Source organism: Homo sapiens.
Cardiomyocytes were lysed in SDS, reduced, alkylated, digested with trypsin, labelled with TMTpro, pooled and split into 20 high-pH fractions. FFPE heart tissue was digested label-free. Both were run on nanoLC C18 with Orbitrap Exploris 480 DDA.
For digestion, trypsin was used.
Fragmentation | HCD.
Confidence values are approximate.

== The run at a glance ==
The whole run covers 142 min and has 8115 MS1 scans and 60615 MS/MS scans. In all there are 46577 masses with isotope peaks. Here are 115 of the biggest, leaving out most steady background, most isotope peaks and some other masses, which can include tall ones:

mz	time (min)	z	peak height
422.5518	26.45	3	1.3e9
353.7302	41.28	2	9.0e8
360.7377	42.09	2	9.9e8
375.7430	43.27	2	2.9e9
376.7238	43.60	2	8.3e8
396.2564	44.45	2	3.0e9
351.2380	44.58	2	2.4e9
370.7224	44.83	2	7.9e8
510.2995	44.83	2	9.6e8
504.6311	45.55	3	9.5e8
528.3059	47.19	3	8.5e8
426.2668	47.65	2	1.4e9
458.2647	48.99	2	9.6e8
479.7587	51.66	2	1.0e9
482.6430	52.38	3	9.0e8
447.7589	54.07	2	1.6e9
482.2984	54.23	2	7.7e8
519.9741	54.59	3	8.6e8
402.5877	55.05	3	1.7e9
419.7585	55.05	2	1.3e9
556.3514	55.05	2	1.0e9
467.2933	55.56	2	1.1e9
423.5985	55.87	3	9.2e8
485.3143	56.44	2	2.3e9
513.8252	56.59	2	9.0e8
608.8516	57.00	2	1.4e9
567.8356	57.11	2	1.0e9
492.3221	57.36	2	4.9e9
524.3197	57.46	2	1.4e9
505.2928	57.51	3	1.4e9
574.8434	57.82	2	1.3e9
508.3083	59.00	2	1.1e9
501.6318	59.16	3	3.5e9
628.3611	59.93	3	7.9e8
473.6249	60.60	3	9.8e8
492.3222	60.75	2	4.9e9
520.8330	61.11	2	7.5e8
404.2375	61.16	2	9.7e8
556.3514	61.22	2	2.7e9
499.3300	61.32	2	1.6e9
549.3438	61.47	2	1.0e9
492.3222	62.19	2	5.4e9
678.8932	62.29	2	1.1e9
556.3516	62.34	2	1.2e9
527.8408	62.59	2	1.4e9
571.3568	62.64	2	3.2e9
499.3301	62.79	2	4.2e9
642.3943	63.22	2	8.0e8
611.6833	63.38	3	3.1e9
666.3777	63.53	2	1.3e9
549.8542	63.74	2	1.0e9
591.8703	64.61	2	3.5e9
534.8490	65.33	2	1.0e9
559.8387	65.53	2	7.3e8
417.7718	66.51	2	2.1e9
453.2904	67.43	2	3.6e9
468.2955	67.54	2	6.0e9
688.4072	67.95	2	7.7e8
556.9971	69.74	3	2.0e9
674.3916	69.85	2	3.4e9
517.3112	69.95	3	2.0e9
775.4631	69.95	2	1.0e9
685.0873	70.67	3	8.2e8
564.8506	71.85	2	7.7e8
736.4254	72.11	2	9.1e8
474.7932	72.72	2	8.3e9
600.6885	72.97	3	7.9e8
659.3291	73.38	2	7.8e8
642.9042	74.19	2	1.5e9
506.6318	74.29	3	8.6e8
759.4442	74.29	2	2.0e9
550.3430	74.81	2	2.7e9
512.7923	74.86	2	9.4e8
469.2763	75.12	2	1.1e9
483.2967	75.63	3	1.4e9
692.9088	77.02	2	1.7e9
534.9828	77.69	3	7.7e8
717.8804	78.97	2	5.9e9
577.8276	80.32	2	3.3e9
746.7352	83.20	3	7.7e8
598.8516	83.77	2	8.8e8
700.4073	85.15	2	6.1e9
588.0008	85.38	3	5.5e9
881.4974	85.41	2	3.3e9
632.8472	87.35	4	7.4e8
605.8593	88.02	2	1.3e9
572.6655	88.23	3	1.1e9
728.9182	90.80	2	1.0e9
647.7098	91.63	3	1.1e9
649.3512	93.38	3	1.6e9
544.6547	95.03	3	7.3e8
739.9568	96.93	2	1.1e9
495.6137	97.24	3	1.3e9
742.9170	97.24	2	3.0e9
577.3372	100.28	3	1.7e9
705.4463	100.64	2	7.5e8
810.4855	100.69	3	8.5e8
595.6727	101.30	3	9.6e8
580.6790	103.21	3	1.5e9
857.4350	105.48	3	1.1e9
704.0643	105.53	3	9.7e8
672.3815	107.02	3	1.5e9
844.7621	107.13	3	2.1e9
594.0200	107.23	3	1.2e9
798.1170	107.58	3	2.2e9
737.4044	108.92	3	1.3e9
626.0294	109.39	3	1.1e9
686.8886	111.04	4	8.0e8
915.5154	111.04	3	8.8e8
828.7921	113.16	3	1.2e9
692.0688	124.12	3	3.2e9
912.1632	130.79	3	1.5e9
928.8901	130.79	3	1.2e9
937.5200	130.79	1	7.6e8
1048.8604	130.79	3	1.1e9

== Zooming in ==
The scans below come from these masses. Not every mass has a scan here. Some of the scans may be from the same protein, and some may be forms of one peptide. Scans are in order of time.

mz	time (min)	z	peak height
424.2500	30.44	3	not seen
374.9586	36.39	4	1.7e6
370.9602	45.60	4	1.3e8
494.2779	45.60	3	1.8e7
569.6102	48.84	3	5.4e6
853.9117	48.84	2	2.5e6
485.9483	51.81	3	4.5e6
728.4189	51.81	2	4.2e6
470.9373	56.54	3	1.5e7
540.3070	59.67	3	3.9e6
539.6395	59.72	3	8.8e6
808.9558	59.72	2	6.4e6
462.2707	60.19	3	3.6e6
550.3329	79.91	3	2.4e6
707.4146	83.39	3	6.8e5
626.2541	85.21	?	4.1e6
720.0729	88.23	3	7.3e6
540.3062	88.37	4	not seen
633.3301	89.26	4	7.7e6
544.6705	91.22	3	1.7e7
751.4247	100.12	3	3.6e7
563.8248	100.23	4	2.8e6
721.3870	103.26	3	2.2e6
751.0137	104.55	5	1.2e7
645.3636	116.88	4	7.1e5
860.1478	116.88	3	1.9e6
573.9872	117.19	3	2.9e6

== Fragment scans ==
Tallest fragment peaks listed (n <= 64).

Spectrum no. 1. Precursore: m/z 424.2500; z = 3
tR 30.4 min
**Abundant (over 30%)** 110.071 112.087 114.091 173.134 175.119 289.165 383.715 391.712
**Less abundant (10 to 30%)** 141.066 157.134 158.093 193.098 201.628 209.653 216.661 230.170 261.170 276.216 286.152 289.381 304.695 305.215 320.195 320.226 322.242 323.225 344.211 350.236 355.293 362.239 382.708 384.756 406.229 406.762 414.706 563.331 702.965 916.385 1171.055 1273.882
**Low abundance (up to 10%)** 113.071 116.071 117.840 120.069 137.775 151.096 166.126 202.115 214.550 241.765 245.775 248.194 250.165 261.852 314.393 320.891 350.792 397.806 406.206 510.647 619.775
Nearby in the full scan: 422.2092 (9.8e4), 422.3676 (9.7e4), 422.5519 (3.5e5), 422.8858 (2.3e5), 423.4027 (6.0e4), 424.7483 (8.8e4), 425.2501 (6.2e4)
First choice: not identified

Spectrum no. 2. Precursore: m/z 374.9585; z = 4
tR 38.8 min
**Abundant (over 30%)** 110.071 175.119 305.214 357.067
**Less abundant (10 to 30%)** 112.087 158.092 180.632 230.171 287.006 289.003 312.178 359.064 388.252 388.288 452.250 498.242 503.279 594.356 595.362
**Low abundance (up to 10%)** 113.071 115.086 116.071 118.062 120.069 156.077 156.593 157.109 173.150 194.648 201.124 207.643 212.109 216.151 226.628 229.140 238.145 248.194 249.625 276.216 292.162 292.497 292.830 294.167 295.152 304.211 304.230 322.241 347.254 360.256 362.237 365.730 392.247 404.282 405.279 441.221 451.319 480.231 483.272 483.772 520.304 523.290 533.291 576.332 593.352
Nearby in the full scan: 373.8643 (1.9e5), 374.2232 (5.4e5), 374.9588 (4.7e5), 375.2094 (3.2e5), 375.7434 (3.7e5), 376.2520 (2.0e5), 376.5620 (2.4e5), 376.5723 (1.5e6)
First choice: (+304.21)-M(+15.99)DK(+304.21)GEHR
Estimated confidence: very strong, 99%
Fragment ions: 110.07 Imm-H; 112.09 Imm-R-NH3; 156.59 y2(2+); 157.11 y1-H2O; 158.09 y1-NH3; 175.12 y1; 212.11 y3-H2O(2+); 249.63 y4(2+); 294.17 y2-H2O; 295.15 y2-NH3; 305.21 cleaved tag; 312.18 y2; 441.22 y3; 452.25 b1; 480.23 y4-H2O; 498.24 y4; 503.28 b2-CH4SO; 523.29 y6(2+)

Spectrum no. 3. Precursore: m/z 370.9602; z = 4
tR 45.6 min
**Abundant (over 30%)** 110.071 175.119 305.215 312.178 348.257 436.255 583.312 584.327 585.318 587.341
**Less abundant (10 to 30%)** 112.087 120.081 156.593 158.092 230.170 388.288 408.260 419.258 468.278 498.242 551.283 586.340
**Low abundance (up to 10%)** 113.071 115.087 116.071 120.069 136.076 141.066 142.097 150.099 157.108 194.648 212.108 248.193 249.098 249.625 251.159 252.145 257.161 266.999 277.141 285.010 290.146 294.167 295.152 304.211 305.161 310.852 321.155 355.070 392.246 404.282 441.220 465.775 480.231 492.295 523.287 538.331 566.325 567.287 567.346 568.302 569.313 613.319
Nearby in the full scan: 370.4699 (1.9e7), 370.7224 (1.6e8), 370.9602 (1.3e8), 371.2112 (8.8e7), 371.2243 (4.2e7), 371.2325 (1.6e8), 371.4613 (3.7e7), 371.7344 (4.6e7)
Against scan 2, the neutral mass is about 15.99 Da lighter. The peaks in common include that scan's y1, y2, y2(2+), y3, y4, y4(2+) and y6(2+). Moved by the same mass: that scan's b1 to 436.26.
First choice: (+304.21)-MDK(+304.21)GEHR
Estimated confidence: very strong, 99%
Fragment ions: 110.07 Imm-H; 112.09 Imm-R-NH3; 156.59 y2(2+); 157.11 y1-H2O; 158.09 y1-NH3; 175.12 y1; 212.11 y3-H2O(2+); 249.63 y4(2+); 294.17 y2-H2O; 295.15 y2-NH3; 305.22 cleaved tag; 310.85 y5(3+); 312.18 y2; 408.26 a1; 436.26 b1; 441.22 y3; 465.78 y5(2+); 480.23 y4-H2O; 492.30 b3(2+); 498.24 y4; 523.29 y6(2+); 551.28 b2

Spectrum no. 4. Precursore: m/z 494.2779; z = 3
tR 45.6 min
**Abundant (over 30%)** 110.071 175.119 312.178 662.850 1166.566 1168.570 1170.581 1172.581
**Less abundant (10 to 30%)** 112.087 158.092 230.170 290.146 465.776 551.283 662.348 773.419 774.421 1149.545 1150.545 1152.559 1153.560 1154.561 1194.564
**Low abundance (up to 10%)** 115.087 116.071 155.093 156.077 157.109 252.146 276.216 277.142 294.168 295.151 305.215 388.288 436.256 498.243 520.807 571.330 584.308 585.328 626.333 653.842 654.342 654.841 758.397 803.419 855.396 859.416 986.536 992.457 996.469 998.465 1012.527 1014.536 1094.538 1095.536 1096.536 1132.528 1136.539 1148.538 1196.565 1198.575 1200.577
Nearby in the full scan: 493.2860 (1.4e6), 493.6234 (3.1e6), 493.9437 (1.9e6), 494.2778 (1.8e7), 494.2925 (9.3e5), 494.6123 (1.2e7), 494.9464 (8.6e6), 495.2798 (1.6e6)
The same neutral mass as scan 3, in a different charge state and at about the same time. The peaks in common include scan 3's b1, b2, y1, y2, y4 and y5(2+).
First choice: (+304.21)-MDK(+304.21)GEHR
Estimated confidence: very strong, 99%
Fragment ions: 110.07 Imm-H; 112.09 Imm-R-NH3; 157.11 y1-H2O; 158.09 y1-NH3; 175.12 y1; 294.17 y2-H2O; 295.15 y2-NH3; 305.22 cleaved tag; 312.18 y2; 436.26 b1; 465.78 y5(2+); 498.24 y4; 520.81 b4(2+); 551.28 b2; 585.33 b5(2+)

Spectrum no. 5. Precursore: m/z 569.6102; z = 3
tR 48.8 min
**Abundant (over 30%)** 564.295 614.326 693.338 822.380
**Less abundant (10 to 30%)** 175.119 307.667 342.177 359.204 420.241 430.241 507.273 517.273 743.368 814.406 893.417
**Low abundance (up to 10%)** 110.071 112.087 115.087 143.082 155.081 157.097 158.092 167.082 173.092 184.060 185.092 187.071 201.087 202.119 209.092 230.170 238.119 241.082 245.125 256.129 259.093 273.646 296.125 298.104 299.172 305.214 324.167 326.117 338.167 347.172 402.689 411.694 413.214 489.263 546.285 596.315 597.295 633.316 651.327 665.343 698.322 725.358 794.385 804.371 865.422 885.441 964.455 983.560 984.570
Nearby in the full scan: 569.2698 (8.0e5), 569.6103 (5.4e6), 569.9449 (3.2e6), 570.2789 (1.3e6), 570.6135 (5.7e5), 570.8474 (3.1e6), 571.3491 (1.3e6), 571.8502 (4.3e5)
First choice: (+304.21)-DSGEEAAEPSAPSR
Estimated confidence: very strong, 99%
Fragment ions: 112.09 Imm-R-NH3; 115.09 internal AA-CO; 143.08 internal AA; 157.10 internal PS-CO; 158.09 y1-NH3; 167.08 internal PS-H2O; 173.09 internal EA-CO; 175.12 y1; 185.09 internal PS; 187.07 internal GE; 201.09 internal EA; 238.12 internal PSA-H2O; 241.08 internal EE-H2O; 245.13 y2-NH3; 256.13 internal PSA; 259.09 internal EE; 305.21 cleaved tag; 307.67 y6(2+); 342.18 y3-NH3; 359.20 y3; 413.21 y4-NH3; 420.24 b1; 430.24 y4; 489.26 b2-H2O; 507.27 b2; 517.27 y5; 546.29 b3-H2O; 564.30 b3; 596.32 y6-H2O; 597.30 y6-NH3; 614.33 y6; 665.34 a4; 693.34 b4; 725.36 y7-H2O; 743.37 y7; 794.39 a5; 804.37 b5-H2O; 814.41 y8; 822.38 b5; 865.42 a6; 885.44 y9; 893.42 b6; 964.46 b7

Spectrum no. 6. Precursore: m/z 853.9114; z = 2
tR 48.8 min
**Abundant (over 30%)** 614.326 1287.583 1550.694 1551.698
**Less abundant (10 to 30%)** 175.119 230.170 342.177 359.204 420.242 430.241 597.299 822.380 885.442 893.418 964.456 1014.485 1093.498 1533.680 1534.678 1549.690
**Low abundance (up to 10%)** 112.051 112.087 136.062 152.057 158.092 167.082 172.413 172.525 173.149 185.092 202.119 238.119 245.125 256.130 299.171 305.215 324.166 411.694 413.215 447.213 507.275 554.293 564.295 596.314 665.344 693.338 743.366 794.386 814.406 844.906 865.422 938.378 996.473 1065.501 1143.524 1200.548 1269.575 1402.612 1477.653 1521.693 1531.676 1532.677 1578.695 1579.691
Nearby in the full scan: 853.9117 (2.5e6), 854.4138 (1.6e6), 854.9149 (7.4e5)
The same neutral mass as scan 5, in a different charge state and at about the same time. Shared peaks include scan 5's b7, y1, y3, y4, y6, y7, y8 and y9.
First choice: (+304.21)-DSGEEAAEPSAPSR
Estimated confidence: very strong, 99%
Fragment ions: 112.09 Imm-R-NH3; 158.09 y1-NH3; 167.08 internal PS-H2O; 175.12 y1; 185.09 internal PS; 238.12 internal PSA-H2O; 245.13 y2-NH3; 256.13 internal PSA; 305.22 cleaved tag; 342.18 y3-NH3; 359.20 y3; 413.22 y4-NH3; 420.24 b1; 430.24 y4; 507.28 b2; 564.30 b3; 596.31 y6-H2O; 597.30 y6-NH3; 614.33 y6; 665.34 a4; 693.34 b4; 743.37 y7; 794.39 a5; 814.41 y8; 822.38 b5; 844.91 precursor-H2O(2+); 865.42 a6; 885.44 y9; 893.42 b6; 964.46 b7; 996.47 y10-H2O; 1014.49 y10; 1065.50 a8; 1093.50 b8; 1143.52 y11; 1200.55 y12; 1269.58 y13-H2O; 1287.58 y13

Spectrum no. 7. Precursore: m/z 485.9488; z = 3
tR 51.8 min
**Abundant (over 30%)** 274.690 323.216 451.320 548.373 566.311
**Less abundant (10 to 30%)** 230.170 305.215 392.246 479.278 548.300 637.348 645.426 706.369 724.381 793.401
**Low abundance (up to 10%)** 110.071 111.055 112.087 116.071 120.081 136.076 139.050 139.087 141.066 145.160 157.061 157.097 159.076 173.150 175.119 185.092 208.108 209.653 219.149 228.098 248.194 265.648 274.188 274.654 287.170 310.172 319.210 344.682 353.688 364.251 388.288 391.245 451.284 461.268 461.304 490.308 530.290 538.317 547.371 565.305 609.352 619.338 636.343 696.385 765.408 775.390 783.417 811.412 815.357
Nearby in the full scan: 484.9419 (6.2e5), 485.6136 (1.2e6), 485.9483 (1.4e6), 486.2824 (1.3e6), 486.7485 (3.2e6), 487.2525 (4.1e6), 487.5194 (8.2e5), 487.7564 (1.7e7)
First choice: (+304.21)-SSSASSPPK(+304.21)
Estimated confidence: very strong, 99%
Fragment ions: 141.07 internal SA-H2O; 157.10 internal SP-CO; 159.08 internal SA; 185.09 internal SP; 274.69 y2(2+); 305.22 cleaved tag; 323.22 y3(2+); 364.25 a1; 392.25 b1; 451.28 a2; 451.32 y1; 461.27 b2-H2O; 479.28 b2; 538.32 a3; 548.30 b3-H2O; 548.37 y2; 566.31 b3; 609.35 a4; 619.34 b4-H2O; 637.35 b4; 645.43 y3; 696.39 a5; 706.37 b5-H2O; 724.38 b5; 783.42 a6; 793.40 b6-H2O; 811.41 b6

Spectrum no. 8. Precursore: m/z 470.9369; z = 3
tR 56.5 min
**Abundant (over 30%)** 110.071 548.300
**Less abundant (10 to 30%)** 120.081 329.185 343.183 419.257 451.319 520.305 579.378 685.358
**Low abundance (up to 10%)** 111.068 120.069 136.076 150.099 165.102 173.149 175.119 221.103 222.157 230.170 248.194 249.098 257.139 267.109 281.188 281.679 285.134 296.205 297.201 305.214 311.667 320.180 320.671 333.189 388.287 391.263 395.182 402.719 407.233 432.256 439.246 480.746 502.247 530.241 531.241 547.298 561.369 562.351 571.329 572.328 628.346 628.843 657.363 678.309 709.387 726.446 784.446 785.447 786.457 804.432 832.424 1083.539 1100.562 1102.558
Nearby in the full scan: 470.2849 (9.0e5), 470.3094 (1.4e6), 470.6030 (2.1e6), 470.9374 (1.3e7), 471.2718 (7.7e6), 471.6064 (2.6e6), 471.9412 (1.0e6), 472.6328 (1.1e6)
First choice: (+304.21)-DGAHFQK(+304.21)
Estimated confidence: strong, 90%
Fragment ions: 110.07 Imm-H; 120.08 Imm-F; 257.14 internal HF-CO; 281.68 y2-NH3(2+); 285.13 internal HF; 305.21 cleaved tag; 343.18 b4(2+); 432.26 y4(2+); 451.32 y1; 480.75 b6(2+); 520.31 a3; 548.30 b3; 561.37 y2-H2O; 562.35 y2-NH3; 579.38 y2; 657.36 a4; 685.36 b4; 726.45 y3; 804.43 a5; 832.42 b5

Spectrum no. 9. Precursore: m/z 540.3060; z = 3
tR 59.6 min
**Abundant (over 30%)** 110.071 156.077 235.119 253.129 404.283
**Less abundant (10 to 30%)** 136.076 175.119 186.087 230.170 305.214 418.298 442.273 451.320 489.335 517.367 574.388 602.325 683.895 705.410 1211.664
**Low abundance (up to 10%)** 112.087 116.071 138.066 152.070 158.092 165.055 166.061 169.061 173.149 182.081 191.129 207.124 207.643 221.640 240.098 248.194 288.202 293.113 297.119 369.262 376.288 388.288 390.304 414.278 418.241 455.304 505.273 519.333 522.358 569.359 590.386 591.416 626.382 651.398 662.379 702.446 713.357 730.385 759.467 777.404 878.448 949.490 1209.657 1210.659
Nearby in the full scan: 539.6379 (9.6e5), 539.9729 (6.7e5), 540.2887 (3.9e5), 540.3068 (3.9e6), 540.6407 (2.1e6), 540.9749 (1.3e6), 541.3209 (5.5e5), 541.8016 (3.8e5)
First choice: (+304.21)-VIGQGQQPSTAAR as its M+2 isotope
Estimated confidence: very strong, 98%
Fragment ions: 112.09 Imm-R-NH3; 158.09 y1-NH3; 175.12 y1; 305.21 cleaved tag; 376.29 a1; 404.28 b1; 418.24 y4; 505.27 y5; 517.37 b2; 574.39 b3; 602.33 y6; 702.45 b4; 713.36 y7-NH3; 730.39 y7; 759.47 b5

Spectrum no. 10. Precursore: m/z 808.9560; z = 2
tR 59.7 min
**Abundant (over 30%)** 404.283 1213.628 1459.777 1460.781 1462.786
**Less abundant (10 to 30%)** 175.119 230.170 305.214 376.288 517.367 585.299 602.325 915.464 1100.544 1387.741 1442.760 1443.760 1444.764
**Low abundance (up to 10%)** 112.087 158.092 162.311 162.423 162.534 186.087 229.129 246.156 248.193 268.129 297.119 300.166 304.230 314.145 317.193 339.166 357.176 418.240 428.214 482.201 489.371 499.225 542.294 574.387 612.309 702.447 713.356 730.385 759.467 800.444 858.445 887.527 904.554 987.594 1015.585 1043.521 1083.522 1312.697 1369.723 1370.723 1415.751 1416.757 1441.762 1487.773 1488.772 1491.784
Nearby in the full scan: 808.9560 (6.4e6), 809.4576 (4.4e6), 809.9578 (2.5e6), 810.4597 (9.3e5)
First choice: (+304.21)-VIGQGQQPSTAAR
Estimated confidence: very strong, 99%
Fragment ions: 112.09 Imm-R-NH3; 158.09 y1-NH3; 175.12 y1; 186.09 internal GQ; 229.13 y2-NH3; 246.16 y2; 300.17 y3-NH3; 305.21 cleaved tag; 314.15 internal QGQ; 317.19 y3; 357.18 internal PSTA; 376.29 a1; 404.28 b1; 418.24 y4; 428.21 internal PSTAA; 489.37 a2; 517.37 b2; 574.39 b3; 585.30 y6-NH3; 602.33 y6; 702.45 b4; 713.36 y7-NH3; 730.39 y7; 759.47 b5; 800.44 precursor-NH3(2+); 858.45 y8; 887.53 b6; 915.46 y9; 987.59 a7; 1015.59 b7; 1043.52 y10; 1083.52 y11-NH3; 1100.54 y11; 1213.63 y12

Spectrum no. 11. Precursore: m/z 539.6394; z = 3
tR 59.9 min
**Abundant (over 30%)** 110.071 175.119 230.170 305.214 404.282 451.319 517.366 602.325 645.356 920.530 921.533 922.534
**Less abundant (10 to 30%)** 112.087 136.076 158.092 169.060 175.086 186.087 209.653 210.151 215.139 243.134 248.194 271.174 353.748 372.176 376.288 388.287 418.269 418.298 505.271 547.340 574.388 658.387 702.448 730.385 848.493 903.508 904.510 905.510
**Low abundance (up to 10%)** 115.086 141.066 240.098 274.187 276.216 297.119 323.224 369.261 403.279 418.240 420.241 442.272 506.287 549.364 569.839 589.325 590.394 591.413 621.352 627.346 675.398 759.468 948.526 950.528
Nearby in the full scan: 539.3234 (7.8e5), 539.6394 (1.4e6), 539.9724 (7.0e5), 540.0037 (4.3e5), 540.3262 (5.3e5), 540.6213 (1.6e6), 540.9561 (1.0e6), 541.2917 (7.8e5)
Same neutral mass as scan 10, in a different charge state and at about the same time. Recurring here: scan 10's b2, b3, b4, b5, y1, y4, y6 and y7.
First choice: (+304.21)-VIGQGQQPSTAAR
Estimated confidence: very strong, 99%
Fragment ions: 112.09 Imm-R-NH3; 158.09 y1-NH3; 175.12 y1; 305.21 cleaved tag; 376.29 a1; 404.28 b1; 418.24 y4; 505.27 y5; 517.37 b2; 574.39 b3; 602.33 y6; 702.45 b4; 730.39 y7; 759.47 b5

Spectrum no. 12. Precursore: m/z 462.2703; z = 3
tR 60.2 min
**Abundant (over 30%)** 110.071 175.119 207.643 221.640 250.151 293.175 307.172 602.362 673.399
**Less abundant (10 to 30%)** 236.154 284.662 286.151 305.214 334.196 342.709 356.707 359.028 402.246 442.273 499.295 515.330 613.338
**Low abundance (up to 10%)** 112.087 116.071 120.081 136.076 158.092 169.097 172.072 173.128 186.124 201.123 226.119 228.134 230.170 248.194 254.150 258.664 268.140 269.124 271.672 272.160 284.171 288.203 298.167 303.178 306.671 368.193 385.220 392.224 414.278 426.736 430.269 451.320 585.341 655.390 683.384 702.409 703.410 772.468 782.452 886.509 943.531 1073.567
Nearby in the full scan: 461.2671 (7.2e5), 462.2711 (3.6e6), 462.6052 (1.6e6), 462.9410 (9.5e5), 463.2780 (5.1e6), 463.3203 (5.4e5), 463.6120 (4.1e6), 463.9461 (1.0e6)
First choice: (+304.21)-HGNVASLVQR
Estimated confidence: very strong, 99%
Fragment ions: 110.07 Imm-H; 112.09 Imm-R-NH3; 158.09 y1-NH3; 172.07 internal GN; 173.13 internal SL-CO; 175.12 y1; 201.12 internal SL; 221.64 b1(2+); 228.13 internal VQ; 250.15 b2(2+); 254.15 internal ASL-H2O; 272.16 internal ASL; 286.15 y2-NH3; 293.18 y5-NH3(2+); 298.17 b3-H2O(2+); 303.18 y2; 305.21 cleaved tag; 307.17 b3(2+); 356.71 b4(2+); 385.22 y3-NH3; 392.22 b5(2+); 402.25 y3; 414.28 a1; 426.74 b6-H2O(2+); 442.27 b1; 499.30 b2; 515.33 y4; 585.34 a3; 602.36 y5; 613.34 b3; 655.39 y6-H2O; 673.40 y6; 772.47 y7; 886.51 y8; 943.53 y9

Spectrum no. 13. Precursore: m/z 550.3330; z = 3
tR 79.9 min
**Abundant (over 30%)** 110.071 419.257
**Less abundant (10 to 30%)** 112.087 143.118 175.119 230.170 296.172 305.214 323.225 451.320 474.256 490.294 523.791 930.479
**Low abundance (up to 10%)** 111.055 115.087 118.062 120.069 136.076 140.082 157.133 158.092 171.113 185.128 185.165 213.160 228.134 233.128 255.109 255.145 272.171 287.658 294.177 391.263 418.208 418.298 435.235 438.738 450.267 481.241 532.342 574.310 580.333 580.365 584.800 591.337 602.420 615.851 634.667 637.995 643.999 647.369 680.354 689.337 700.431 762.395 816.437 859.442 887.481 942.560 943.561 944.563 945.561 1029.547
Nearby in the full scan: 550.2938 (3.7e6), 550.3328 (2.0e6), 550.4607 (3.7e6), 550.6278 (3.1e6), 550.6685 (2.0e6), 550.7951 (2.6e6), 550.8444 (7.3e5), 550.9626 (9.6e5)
First choice: (+304.21)-GQPLQAAVEK(+304.21)
Estimated confidence: strong, 90%
Fragment ions: 305.21 cleaved tag; 451.32 y1; 490.29 b2; 580.37 y2; 700.43 b4

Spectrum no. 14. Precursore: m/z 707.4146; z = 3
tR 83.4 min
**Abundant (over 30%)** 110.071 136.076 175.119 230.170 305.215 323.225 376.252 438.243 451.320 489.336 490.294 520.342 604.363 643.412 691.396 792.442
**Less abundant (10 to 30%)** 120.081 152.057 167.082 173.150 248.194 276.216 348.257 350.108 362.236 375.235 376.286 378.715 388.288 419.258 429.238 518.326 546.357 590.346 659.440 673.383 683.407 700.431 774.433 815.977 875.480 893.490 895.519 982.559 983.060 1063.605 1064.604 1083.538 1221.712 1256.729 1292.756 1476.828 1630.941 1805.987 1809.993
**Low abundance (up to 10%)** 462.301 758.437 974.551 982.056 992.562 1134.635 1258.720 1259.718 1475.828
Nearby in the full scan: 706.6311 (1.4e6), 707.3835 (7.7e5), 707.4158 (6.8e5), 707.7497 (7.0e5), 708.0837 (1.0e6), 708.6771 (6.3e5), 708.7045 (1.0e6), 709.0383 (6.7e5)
First choice: (+304.21)-GQPLQAAVEK(+304.21)DSLR
Estimated confidence: strong, 90%
Fragment ions: 175.12 y1; 305.22 cleaved tag; 362.24 b1; 375.24 y3; 462.30 a2; 490.29 b2; 683.41 b4-NH3; 700.43 b4; 758.44 y11-H2O(2+); 1221.71 y8; 1292.76 y9; 1630.94 y12

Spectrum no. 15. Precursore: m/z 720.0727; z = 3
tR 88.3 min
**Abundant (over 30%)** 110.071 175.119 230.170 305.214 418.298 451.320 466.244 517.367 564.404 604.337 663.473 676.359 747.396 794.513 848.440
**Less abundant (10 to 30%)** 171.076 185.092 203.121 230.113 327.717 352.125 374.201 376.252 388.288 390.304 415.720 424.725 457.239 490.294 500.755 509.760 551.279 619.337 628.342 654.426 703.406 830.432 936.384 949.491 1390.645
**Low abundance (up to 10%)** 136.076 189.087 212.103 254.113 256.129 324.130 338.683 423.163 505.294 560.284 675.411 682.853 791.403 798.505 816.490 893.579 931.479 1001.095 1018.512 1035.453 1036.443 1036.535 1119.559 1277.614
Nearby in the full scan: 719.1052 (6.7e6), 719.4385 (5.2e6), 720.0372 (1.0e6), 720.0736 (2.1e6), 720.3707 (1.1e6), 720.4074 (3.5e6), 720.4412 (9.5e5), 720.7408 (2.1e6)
First choice: (+304.21)-AEGGGATTSTQVMVIK(+304.21)
Estimated confidence: very strong, 99%
Fragment ions: 212.10 internal GAT-H2O; 230.11 internal GAT; 305.21 cleaved tag; 376.25 b1; 451.32 y1; 505.29 b2; 564.40 y2; 619.34 b4; 663.47 y3; 676.36 b5; 747.40 b6; 794.51 y4; 830.43 b7-H2O; 848.44 b7; 893.58 y5; 931.48 b8-H2O; 949.49 b8; 1018.51 b9-H2O; 1119.56 b10-H2O

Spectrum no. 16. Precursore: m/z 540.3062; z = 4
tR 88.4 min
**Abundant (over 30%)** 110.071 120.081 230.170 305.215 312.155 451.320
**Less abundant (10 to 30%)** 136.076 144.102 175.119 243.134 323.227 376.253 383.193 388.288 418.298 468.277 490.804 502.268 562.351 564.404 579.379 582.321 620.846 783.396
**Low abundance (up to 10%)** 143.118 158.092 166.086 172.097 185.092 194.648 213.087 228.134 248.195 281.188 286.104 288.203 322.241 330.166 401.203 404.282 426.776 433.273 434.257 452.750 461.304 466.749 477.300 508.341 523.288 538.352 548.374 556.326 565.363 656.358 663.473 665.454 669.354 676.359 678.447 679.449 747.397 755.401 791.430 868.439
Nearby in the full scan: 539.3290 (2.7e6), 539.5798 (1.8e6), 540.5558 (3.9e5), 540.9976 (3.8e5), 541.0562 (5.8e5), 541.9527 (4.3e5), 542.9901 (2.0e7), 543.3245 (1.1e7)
The same neutral mass as scan 15, in a different charge state and at about the same time. Recurring here: scan 15's b1, b5, b6, y1, y2 and y3.
First choice: (+304.21)-AEGGGATTSTQVMVIK(+304.21)
Estimated confidence: strong, 90%
Fragment ions: 305.22 cleaved tag; 376.25 b1; 451.32 y1; 477.30 a2; 564.40 y2; 663.47 y3; 676.36 b5; 747.40 b6

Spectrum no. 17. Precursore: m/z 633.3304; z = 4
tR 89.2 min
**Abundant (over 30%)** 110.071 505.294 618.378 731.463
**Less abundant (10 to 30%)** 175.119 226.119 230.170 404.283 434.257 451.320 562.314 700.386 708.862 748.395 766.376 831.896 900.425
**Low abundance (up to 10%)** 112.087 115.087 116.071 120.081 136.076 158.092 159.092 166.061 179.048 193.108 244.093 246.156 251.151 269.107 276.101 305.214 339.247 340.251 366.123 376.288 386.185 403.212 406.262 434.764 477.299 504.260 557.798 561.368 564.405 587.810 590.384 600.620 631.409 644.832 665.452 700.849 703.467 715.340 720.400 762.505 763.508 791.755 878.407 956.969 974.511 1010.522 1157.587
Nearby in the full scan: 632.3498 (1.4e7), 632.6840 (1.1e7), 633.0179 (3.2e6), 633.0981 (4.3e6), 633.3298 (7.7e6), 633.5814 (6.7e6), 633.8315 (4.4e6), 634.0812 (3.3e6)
First choice: (+304.21)-EALIHMDQNFGNRPVTPMR
Estimated confidence: very strong, 99%
Fragment ions: 110.07 Imm-H; 112.09 Imm-R-NH3; 120.08 Imm-F; 158.09 y1-NH3; 175.12 y1; 244.09 internal DQ; 251.15 internal IH; 269.11 internal HM; 305.21 cleaved tag; 386.19 y3-NH3; 403.21 y3; 406.26 a1; 434.26 b1; 434.76 b5(2+); 477.30 a2; 504.26 y4; 505.29 b2; 557.80 b7(2+); 587.81 y10(2+); 590.38 a3; 600.62 y15(3+); 618.38 b3; 644.83 y11(2+); 700.39 y6; 703.47 a4; 708.86 y12(2+); 731.46 b4; 766.38 y13(2+); 831.90 y14(2+); 900.43 y15(2+); 956.97 y16(2+); 1010.52 y9-NH3; 1157.59 y10-NH3

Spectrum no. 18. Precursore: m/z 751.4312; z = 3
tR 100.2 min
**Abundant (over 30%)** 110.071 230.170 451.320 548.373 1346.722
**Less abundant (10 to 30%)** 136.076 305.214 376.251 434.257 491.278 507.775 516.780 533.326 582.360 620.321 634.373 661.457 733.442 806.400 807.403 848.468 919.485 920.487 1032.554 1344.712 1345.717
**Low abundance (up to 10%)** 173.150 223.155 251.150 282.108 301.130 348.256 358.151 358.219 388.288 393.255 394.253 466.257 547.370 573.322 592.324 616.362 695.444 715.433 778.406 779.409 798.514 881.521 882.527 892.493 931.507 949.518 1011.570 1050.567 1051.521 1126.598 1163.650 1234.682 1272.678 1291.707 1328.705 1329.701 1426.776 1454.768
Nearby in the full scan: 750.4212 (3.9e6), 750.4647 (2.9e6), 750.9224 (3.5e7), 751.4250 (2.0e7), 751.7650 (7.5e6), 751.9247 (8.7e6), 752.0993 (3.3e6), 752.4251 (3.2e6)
First choice: (+304.21)-EVTVDTTLAGYHLPK(+304.21)
Estimated confidence: very strong, 99%
Fragment ions: 110.07 Imm-H; 136.08 Imm-Y; 223.16 internal HL-CO; 251.15 internal HL; 301.13 internal YH; 305.21 cleaved tag; 358.15 internal GYH; 434.26 b1; 451.32 y1; 533.33 b2; 548.37 y2; 616.36 b3-H2O; 634.37 b3; 661.46 y3; 715.43 b4-H2O; 733.44 b4; 798.51 y4; 848.47 b5; 931.51 b6-H2O; 949.52 b6; 1032.55 b7-H2O; 1050.57 b7; 1163.65 b8; 1234.68 b9; 1291.71 b10; 1426.78 a11; 1454.77 b11
Apparently also in the isolation window: (+304.21)-ADEWLMK(+304.21)/2 at m/z 750.92, with 491.28 b2; 582.36 y2; 620.32 b3; 695.44 y3; 806.40 b4; 881.52 y4; 919.49 b5

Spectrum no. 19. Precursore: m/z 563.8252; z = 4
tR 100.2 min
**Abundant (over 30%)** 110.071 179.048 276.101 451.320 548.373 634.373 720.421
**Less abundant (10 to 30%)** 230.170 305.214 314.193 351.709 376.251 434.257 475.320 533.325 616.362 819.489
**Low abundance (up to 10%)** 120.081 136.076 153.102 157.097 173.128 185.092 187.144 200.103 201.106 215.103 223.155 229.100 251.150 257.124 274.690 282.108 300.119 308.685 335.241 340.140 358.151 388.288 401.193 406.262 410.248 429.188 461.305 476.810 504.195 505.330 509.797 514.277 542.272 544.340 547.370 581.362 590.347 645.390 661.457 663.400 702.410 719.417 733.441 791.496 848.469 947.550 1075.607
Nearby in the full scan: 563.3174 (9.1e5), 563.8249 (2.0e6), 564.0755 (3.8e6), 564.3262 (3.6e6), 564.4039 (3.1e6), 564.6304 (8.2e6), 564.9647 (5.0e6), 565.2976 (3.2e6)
Same neutral mass as scan 18, at another charge and at about the same time. Shared peaks include that scan's b1, b2, b3, b4, b5, y1, y2 and y3.
First choice: (+304.21)-EVTVDTTLAGYHLPK(+304.21)
Estimated confidence: very strong, 99%
Fragment ions: 110.07 Imm-H; 136.08 Imm-Y; 274.69 y2(2+); 305.21 cleaved tag; 358.15 internal GYH; 406.26 a1; 429.19 internal AGYH; 434.26 b1; 451.32 y1; 505.33 a2; 533.33 b2; 548.37 y2; 616.36 b3-H2O; 634.37 b3; 661.46 y3; 733.44 b4; 848.47 b5

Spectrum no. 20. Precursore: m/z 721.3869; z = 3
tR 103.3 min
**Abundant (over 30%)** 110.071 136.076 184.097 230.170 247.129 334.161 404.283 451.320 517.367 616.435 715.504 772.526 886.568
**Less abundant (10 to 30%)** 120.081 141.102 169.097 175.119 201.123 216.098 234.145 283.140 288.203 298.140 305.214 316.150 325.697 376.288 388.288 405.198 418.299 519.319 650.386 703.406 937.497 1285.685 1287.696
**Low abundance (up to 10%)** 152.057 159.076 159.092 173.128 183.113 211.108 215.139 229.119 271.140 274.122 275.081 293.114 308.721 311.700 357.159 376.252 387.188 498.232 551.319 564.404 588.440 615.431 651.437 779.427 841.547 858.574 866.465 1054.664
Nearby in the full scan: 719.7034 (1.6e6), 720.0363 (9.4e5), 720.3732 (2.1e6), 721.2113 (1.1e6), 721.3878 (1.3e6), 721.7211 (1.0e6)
First choice: unassigned

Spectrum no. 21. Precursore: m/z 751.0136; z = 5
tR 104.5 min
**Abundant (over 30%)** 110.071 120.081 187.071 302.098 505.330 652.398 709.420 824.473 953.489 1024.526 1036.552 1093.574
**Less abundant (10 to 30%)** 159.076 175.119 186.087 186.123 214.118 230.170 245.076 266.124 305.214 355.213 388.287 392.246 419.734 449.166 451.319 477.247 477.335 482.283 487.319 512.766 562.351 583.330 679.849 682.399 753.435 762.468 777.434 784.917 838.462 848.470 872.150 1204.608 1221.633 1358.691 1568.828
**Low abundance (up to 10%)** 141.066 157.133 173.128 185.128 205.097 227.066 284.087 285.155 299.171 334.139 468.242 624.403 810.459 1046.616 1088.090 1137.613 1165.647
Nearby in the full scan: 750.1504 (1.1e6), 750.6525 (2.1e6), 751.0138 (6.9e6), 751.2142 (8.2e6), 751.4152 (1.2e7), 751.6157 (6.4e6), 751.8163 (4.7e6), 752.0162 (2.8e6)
First choice: (+304.21)-SIFGEDALANVSIEK(+304.21)PIHQGPDAAVTGHIR
Estimated confidence: very strong, 99%
Fragment ions: 110.07 Imm-H; 120.08 Imm-F; 141.07 internal TG-H2O; 157.13 internal AL-CO; 159.08 internal TG; 175.12 y1; 185.13 internal AL; 186.09 internal AN; 186.12 internal NV-CO; 187.07 internal GE; 205.10 internal FG; 214.12 internal NV; 227.07 internal ED-H2O; 245.08 internal ED; 266.12 internal HQ; 284.09 internal GED-H2O; 285.16 internal ANV; 299.17 internal LAN; 302.10 internal GED; 305.21 cleaved tag; 334.14 internal FGE; 392.25 b1; 449.17 internal FGED; 477.34 a2; 482.28 y4; 487.32 b2-H2O; 505.33 b2; 562.35 internal EK(+304.21); 583.33 y5; 624.40 a3; 652.40 b3; 679.85 y13(2+); 682.40 y6; 709.42 b4; 753.44 y7; 762.47 internal SIEK(+304.21); 777.43 y19(3+); 784.92 y15(2+); 810.46 y20(3+); 824.47 y8; 838.46 b5; 848.47 y21(3+); 872.15 y22(3+); 953.49 b6; 1024.53 b7; 1036.55 y10; 1093.57 y11; 1137.61 b8; 1165.65 y19(2+); 1204.61 y12-NH3; 1221.63 y12; 1358.69 y13; 1568.83 y15

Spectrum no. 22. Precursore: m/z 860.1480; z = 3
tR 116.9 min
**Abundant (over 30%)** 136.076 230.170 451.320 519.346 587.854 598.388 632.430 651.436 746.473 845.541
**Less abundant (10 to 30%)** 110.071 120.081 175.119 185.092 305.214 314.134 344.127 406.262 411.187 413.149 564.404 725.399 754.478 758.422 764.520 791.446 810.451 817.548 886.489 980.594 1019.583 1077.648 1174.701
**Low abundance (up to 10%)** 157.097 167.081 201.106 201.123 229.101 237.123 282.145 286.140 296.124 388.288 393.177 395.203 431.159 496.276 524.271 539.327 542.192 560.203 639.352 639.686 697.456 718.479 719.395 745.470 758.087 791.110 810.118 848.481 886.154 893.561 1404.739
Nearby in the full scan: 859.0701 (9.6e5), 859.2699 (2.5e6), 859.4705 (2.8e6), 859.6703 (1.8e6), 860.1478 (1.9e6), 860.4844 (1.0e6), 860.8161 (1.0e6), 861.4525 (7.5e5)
First choice: (+304.21)-TLINVPMDSEPPSEISLK(+304.21)
Estimated confidence: very strong, 99%
Fragment ions: 157.10 internal PS-CO; 167.08 internal PS-H2O; 185.09 internal PS; 201.11 internal PM-CO; 201.12 internal IS; 229.10 internal PM; 282.15 internal PPS; 296.12 internal SEP-H2O; 305.21 cleaved tag; 314.13 internal SEP; 344.13 internal PMD; 406.26 b1; 411.19 internal SEPP; 431.16 internal PMDS; 451.32 y1; 519.35 b2; 524.27 internal PPSEI; 539.33 y7(2+); 560.20 internal PMDSE; 564.40 y2; 587.85 y8(2+); 632.43 b3; 651.44 y3; 718.48 a4; 746.47 b4; 764.52 y4; 817.55 a5; 845.54 b5; 893.56 y5; 980.59 y6; 1077.65 y7; 1174.70 y8; 1404.74 b10

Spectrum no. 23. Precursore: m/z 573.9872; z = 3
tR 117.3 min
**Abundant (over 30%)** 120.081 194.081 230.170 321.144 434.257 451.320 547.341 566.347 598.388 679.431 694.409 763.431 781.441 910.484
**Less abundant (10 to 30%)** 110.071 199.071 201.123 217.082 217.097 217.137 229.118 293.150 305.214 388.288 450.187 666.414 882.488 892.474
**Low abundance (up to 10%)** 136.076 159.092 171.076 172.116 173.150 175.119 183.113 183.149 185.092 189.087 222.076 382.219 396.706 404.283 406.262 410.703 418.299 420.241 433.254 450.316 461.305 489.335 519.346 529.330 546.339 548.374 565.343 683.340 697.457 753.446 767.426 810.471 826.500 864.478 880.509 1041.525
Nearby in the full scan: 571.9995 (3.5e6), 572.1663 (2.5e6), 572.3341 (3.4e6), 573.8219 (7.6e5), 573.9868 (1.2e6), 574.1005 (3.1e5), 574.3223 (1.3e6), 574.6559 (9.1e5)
First choice: (+304.21)-ELFSEMLDK(+304.21)
Estimated confidence: very strong, 99%
Fragment ions: 120.08 Imm-F; 189.09 internal SE-CO; 199.07 internal SE-H2O; 201.12 internal LD-CO; 217.08 internal SE; 229.12 internal LD; 305.21 cleaved tag; 406.26 a1; 434.26 b1; 451.32 y1; 519.35 a2; 529.33 b2-H2O; 547.34 b2; 566.35 y2; 666.41 a3; 679.43 y3; 694.41 b3; 753.45 a4; 763.43 b4-H2O; 781.44 b4; 810.47 y4; 882.49 a5; 892.47 b5-H2O; 910.48 b5; 1041.53 b6

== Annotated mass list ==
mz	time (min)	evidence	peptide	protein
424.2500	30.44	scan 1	unknown	-
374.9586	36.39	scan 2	(+304.21)-M(+15.99)DK(+304.21)GEHR	EWSR1
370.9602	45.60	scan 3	(+304.21)-MDK(+304.21)GEHR	EWSR1
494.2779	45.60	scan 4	(+304.21)-MDK(+304.21)GEHR	EWSR1
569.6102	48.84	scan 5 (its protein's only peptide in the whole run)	(+304.21)-DSGEEAAEPSAPSR	NFKB2 (rests on one peptide)
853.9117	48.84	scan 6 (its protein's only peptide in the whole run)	(+304.21)-DSGEEAAEPSAPSR	NFKB2 (rests on one peptide)
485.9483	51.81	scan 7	(+304.21)-SSSASSPPK(+304.21)	MECP2
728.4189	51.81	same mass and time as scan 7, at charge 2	(+304.21)-SSSASSPPK(+304.21)	MECP2
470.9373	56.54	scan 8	(+304.21)-DGAHFQK(+304.21)	IFT27
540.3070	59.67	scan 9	(+304.21)-VIGQGQQPSTAAR as its M+2 isotope	CYP2J2
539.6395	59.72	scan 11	(+304.21)-VIGQGQQPSTAAR	CYP2J2
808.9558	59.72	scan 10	(+304.21)-VIGQGQQPSTAAR	CYP2J2
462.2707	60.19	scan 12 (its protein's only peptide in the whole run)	(+304.21)-HGNVASLVQR	CD2AP (rests on one peptide)
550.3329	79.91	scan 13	(+304.21)-GQPLQAAVEK(+304.21)	ERICH5
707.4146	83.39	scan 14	(+304.21)-GQPLQAAVEK(+304.21)DSLR	ERICH5
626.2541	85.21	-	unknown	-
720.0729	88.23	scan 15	(+304.21)-AEGGGATTSTQVMVIK(+304.21)	MECP2
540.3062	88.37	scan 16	(+304.21)-AEGGGATTSTQVMVIK(+304.21)	MECP2
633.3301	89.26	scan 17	(+304.21)-EALIHMDQNFGNRPVTPMR	CYP2J2
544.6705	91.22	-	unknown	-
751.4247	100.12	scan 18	(+304.21)-EVTVDTTLAGYHLPK(+304.21)	CYP2J2
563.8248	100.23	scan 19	(+304.21)-EVTVDTTLAGYHLPK(+304.21)	CYP2J2
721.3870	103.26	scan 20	unknown	-
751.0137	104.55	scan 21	(+304.21)-SIFGEDALANVSIEK(+304.21)PIHQGPDAAVTGHIR	COPB1
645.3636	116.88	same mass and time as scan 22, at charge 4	(+304.21)-TLINVPMDSEPPSEISLK(+304.21)	COPB1
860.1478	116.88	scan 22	(+304.21)-TLINVPMDSEPPSEISLK(+304.21)	COPB1
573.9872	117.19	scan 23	(+304.21)-ELFSEMLDK(+304.21)	IFT27

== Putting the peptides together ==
- Scans 7, 15 and 16: 2 peptides of Methyl-CpG-binding protein 2 (MECP2, P51608). These scans cover residues 234-249 and 355-363 of its 486 residues.
- Scans 8 and 23: 2 peptides of Intraflagellar transport protein 27 homolog (IFT27, Q9BW83). These scans cover residues 28-34 and 69-77 of its 186 residues.
- Scans 9, 10, 11, 17, 18 and 19: 3 peptides of Cytochrome P450 2J2 (CYP2J2, P51589). These scans cover residues 99-117, 344-356 and 383-397 of its 502 residues.
- Scans 13 and 14: 2 peptides of Glutamate-rich protein 5 (ERICH5, Q6P6B1). These scans cover residues 158-171 of its 374 residues.
- Scans 21 and 22: 2 peptides of Coatomer subunit beta (COPB1, P53618). These scans cover residues 10-27 and 899-928 of its 953 residues.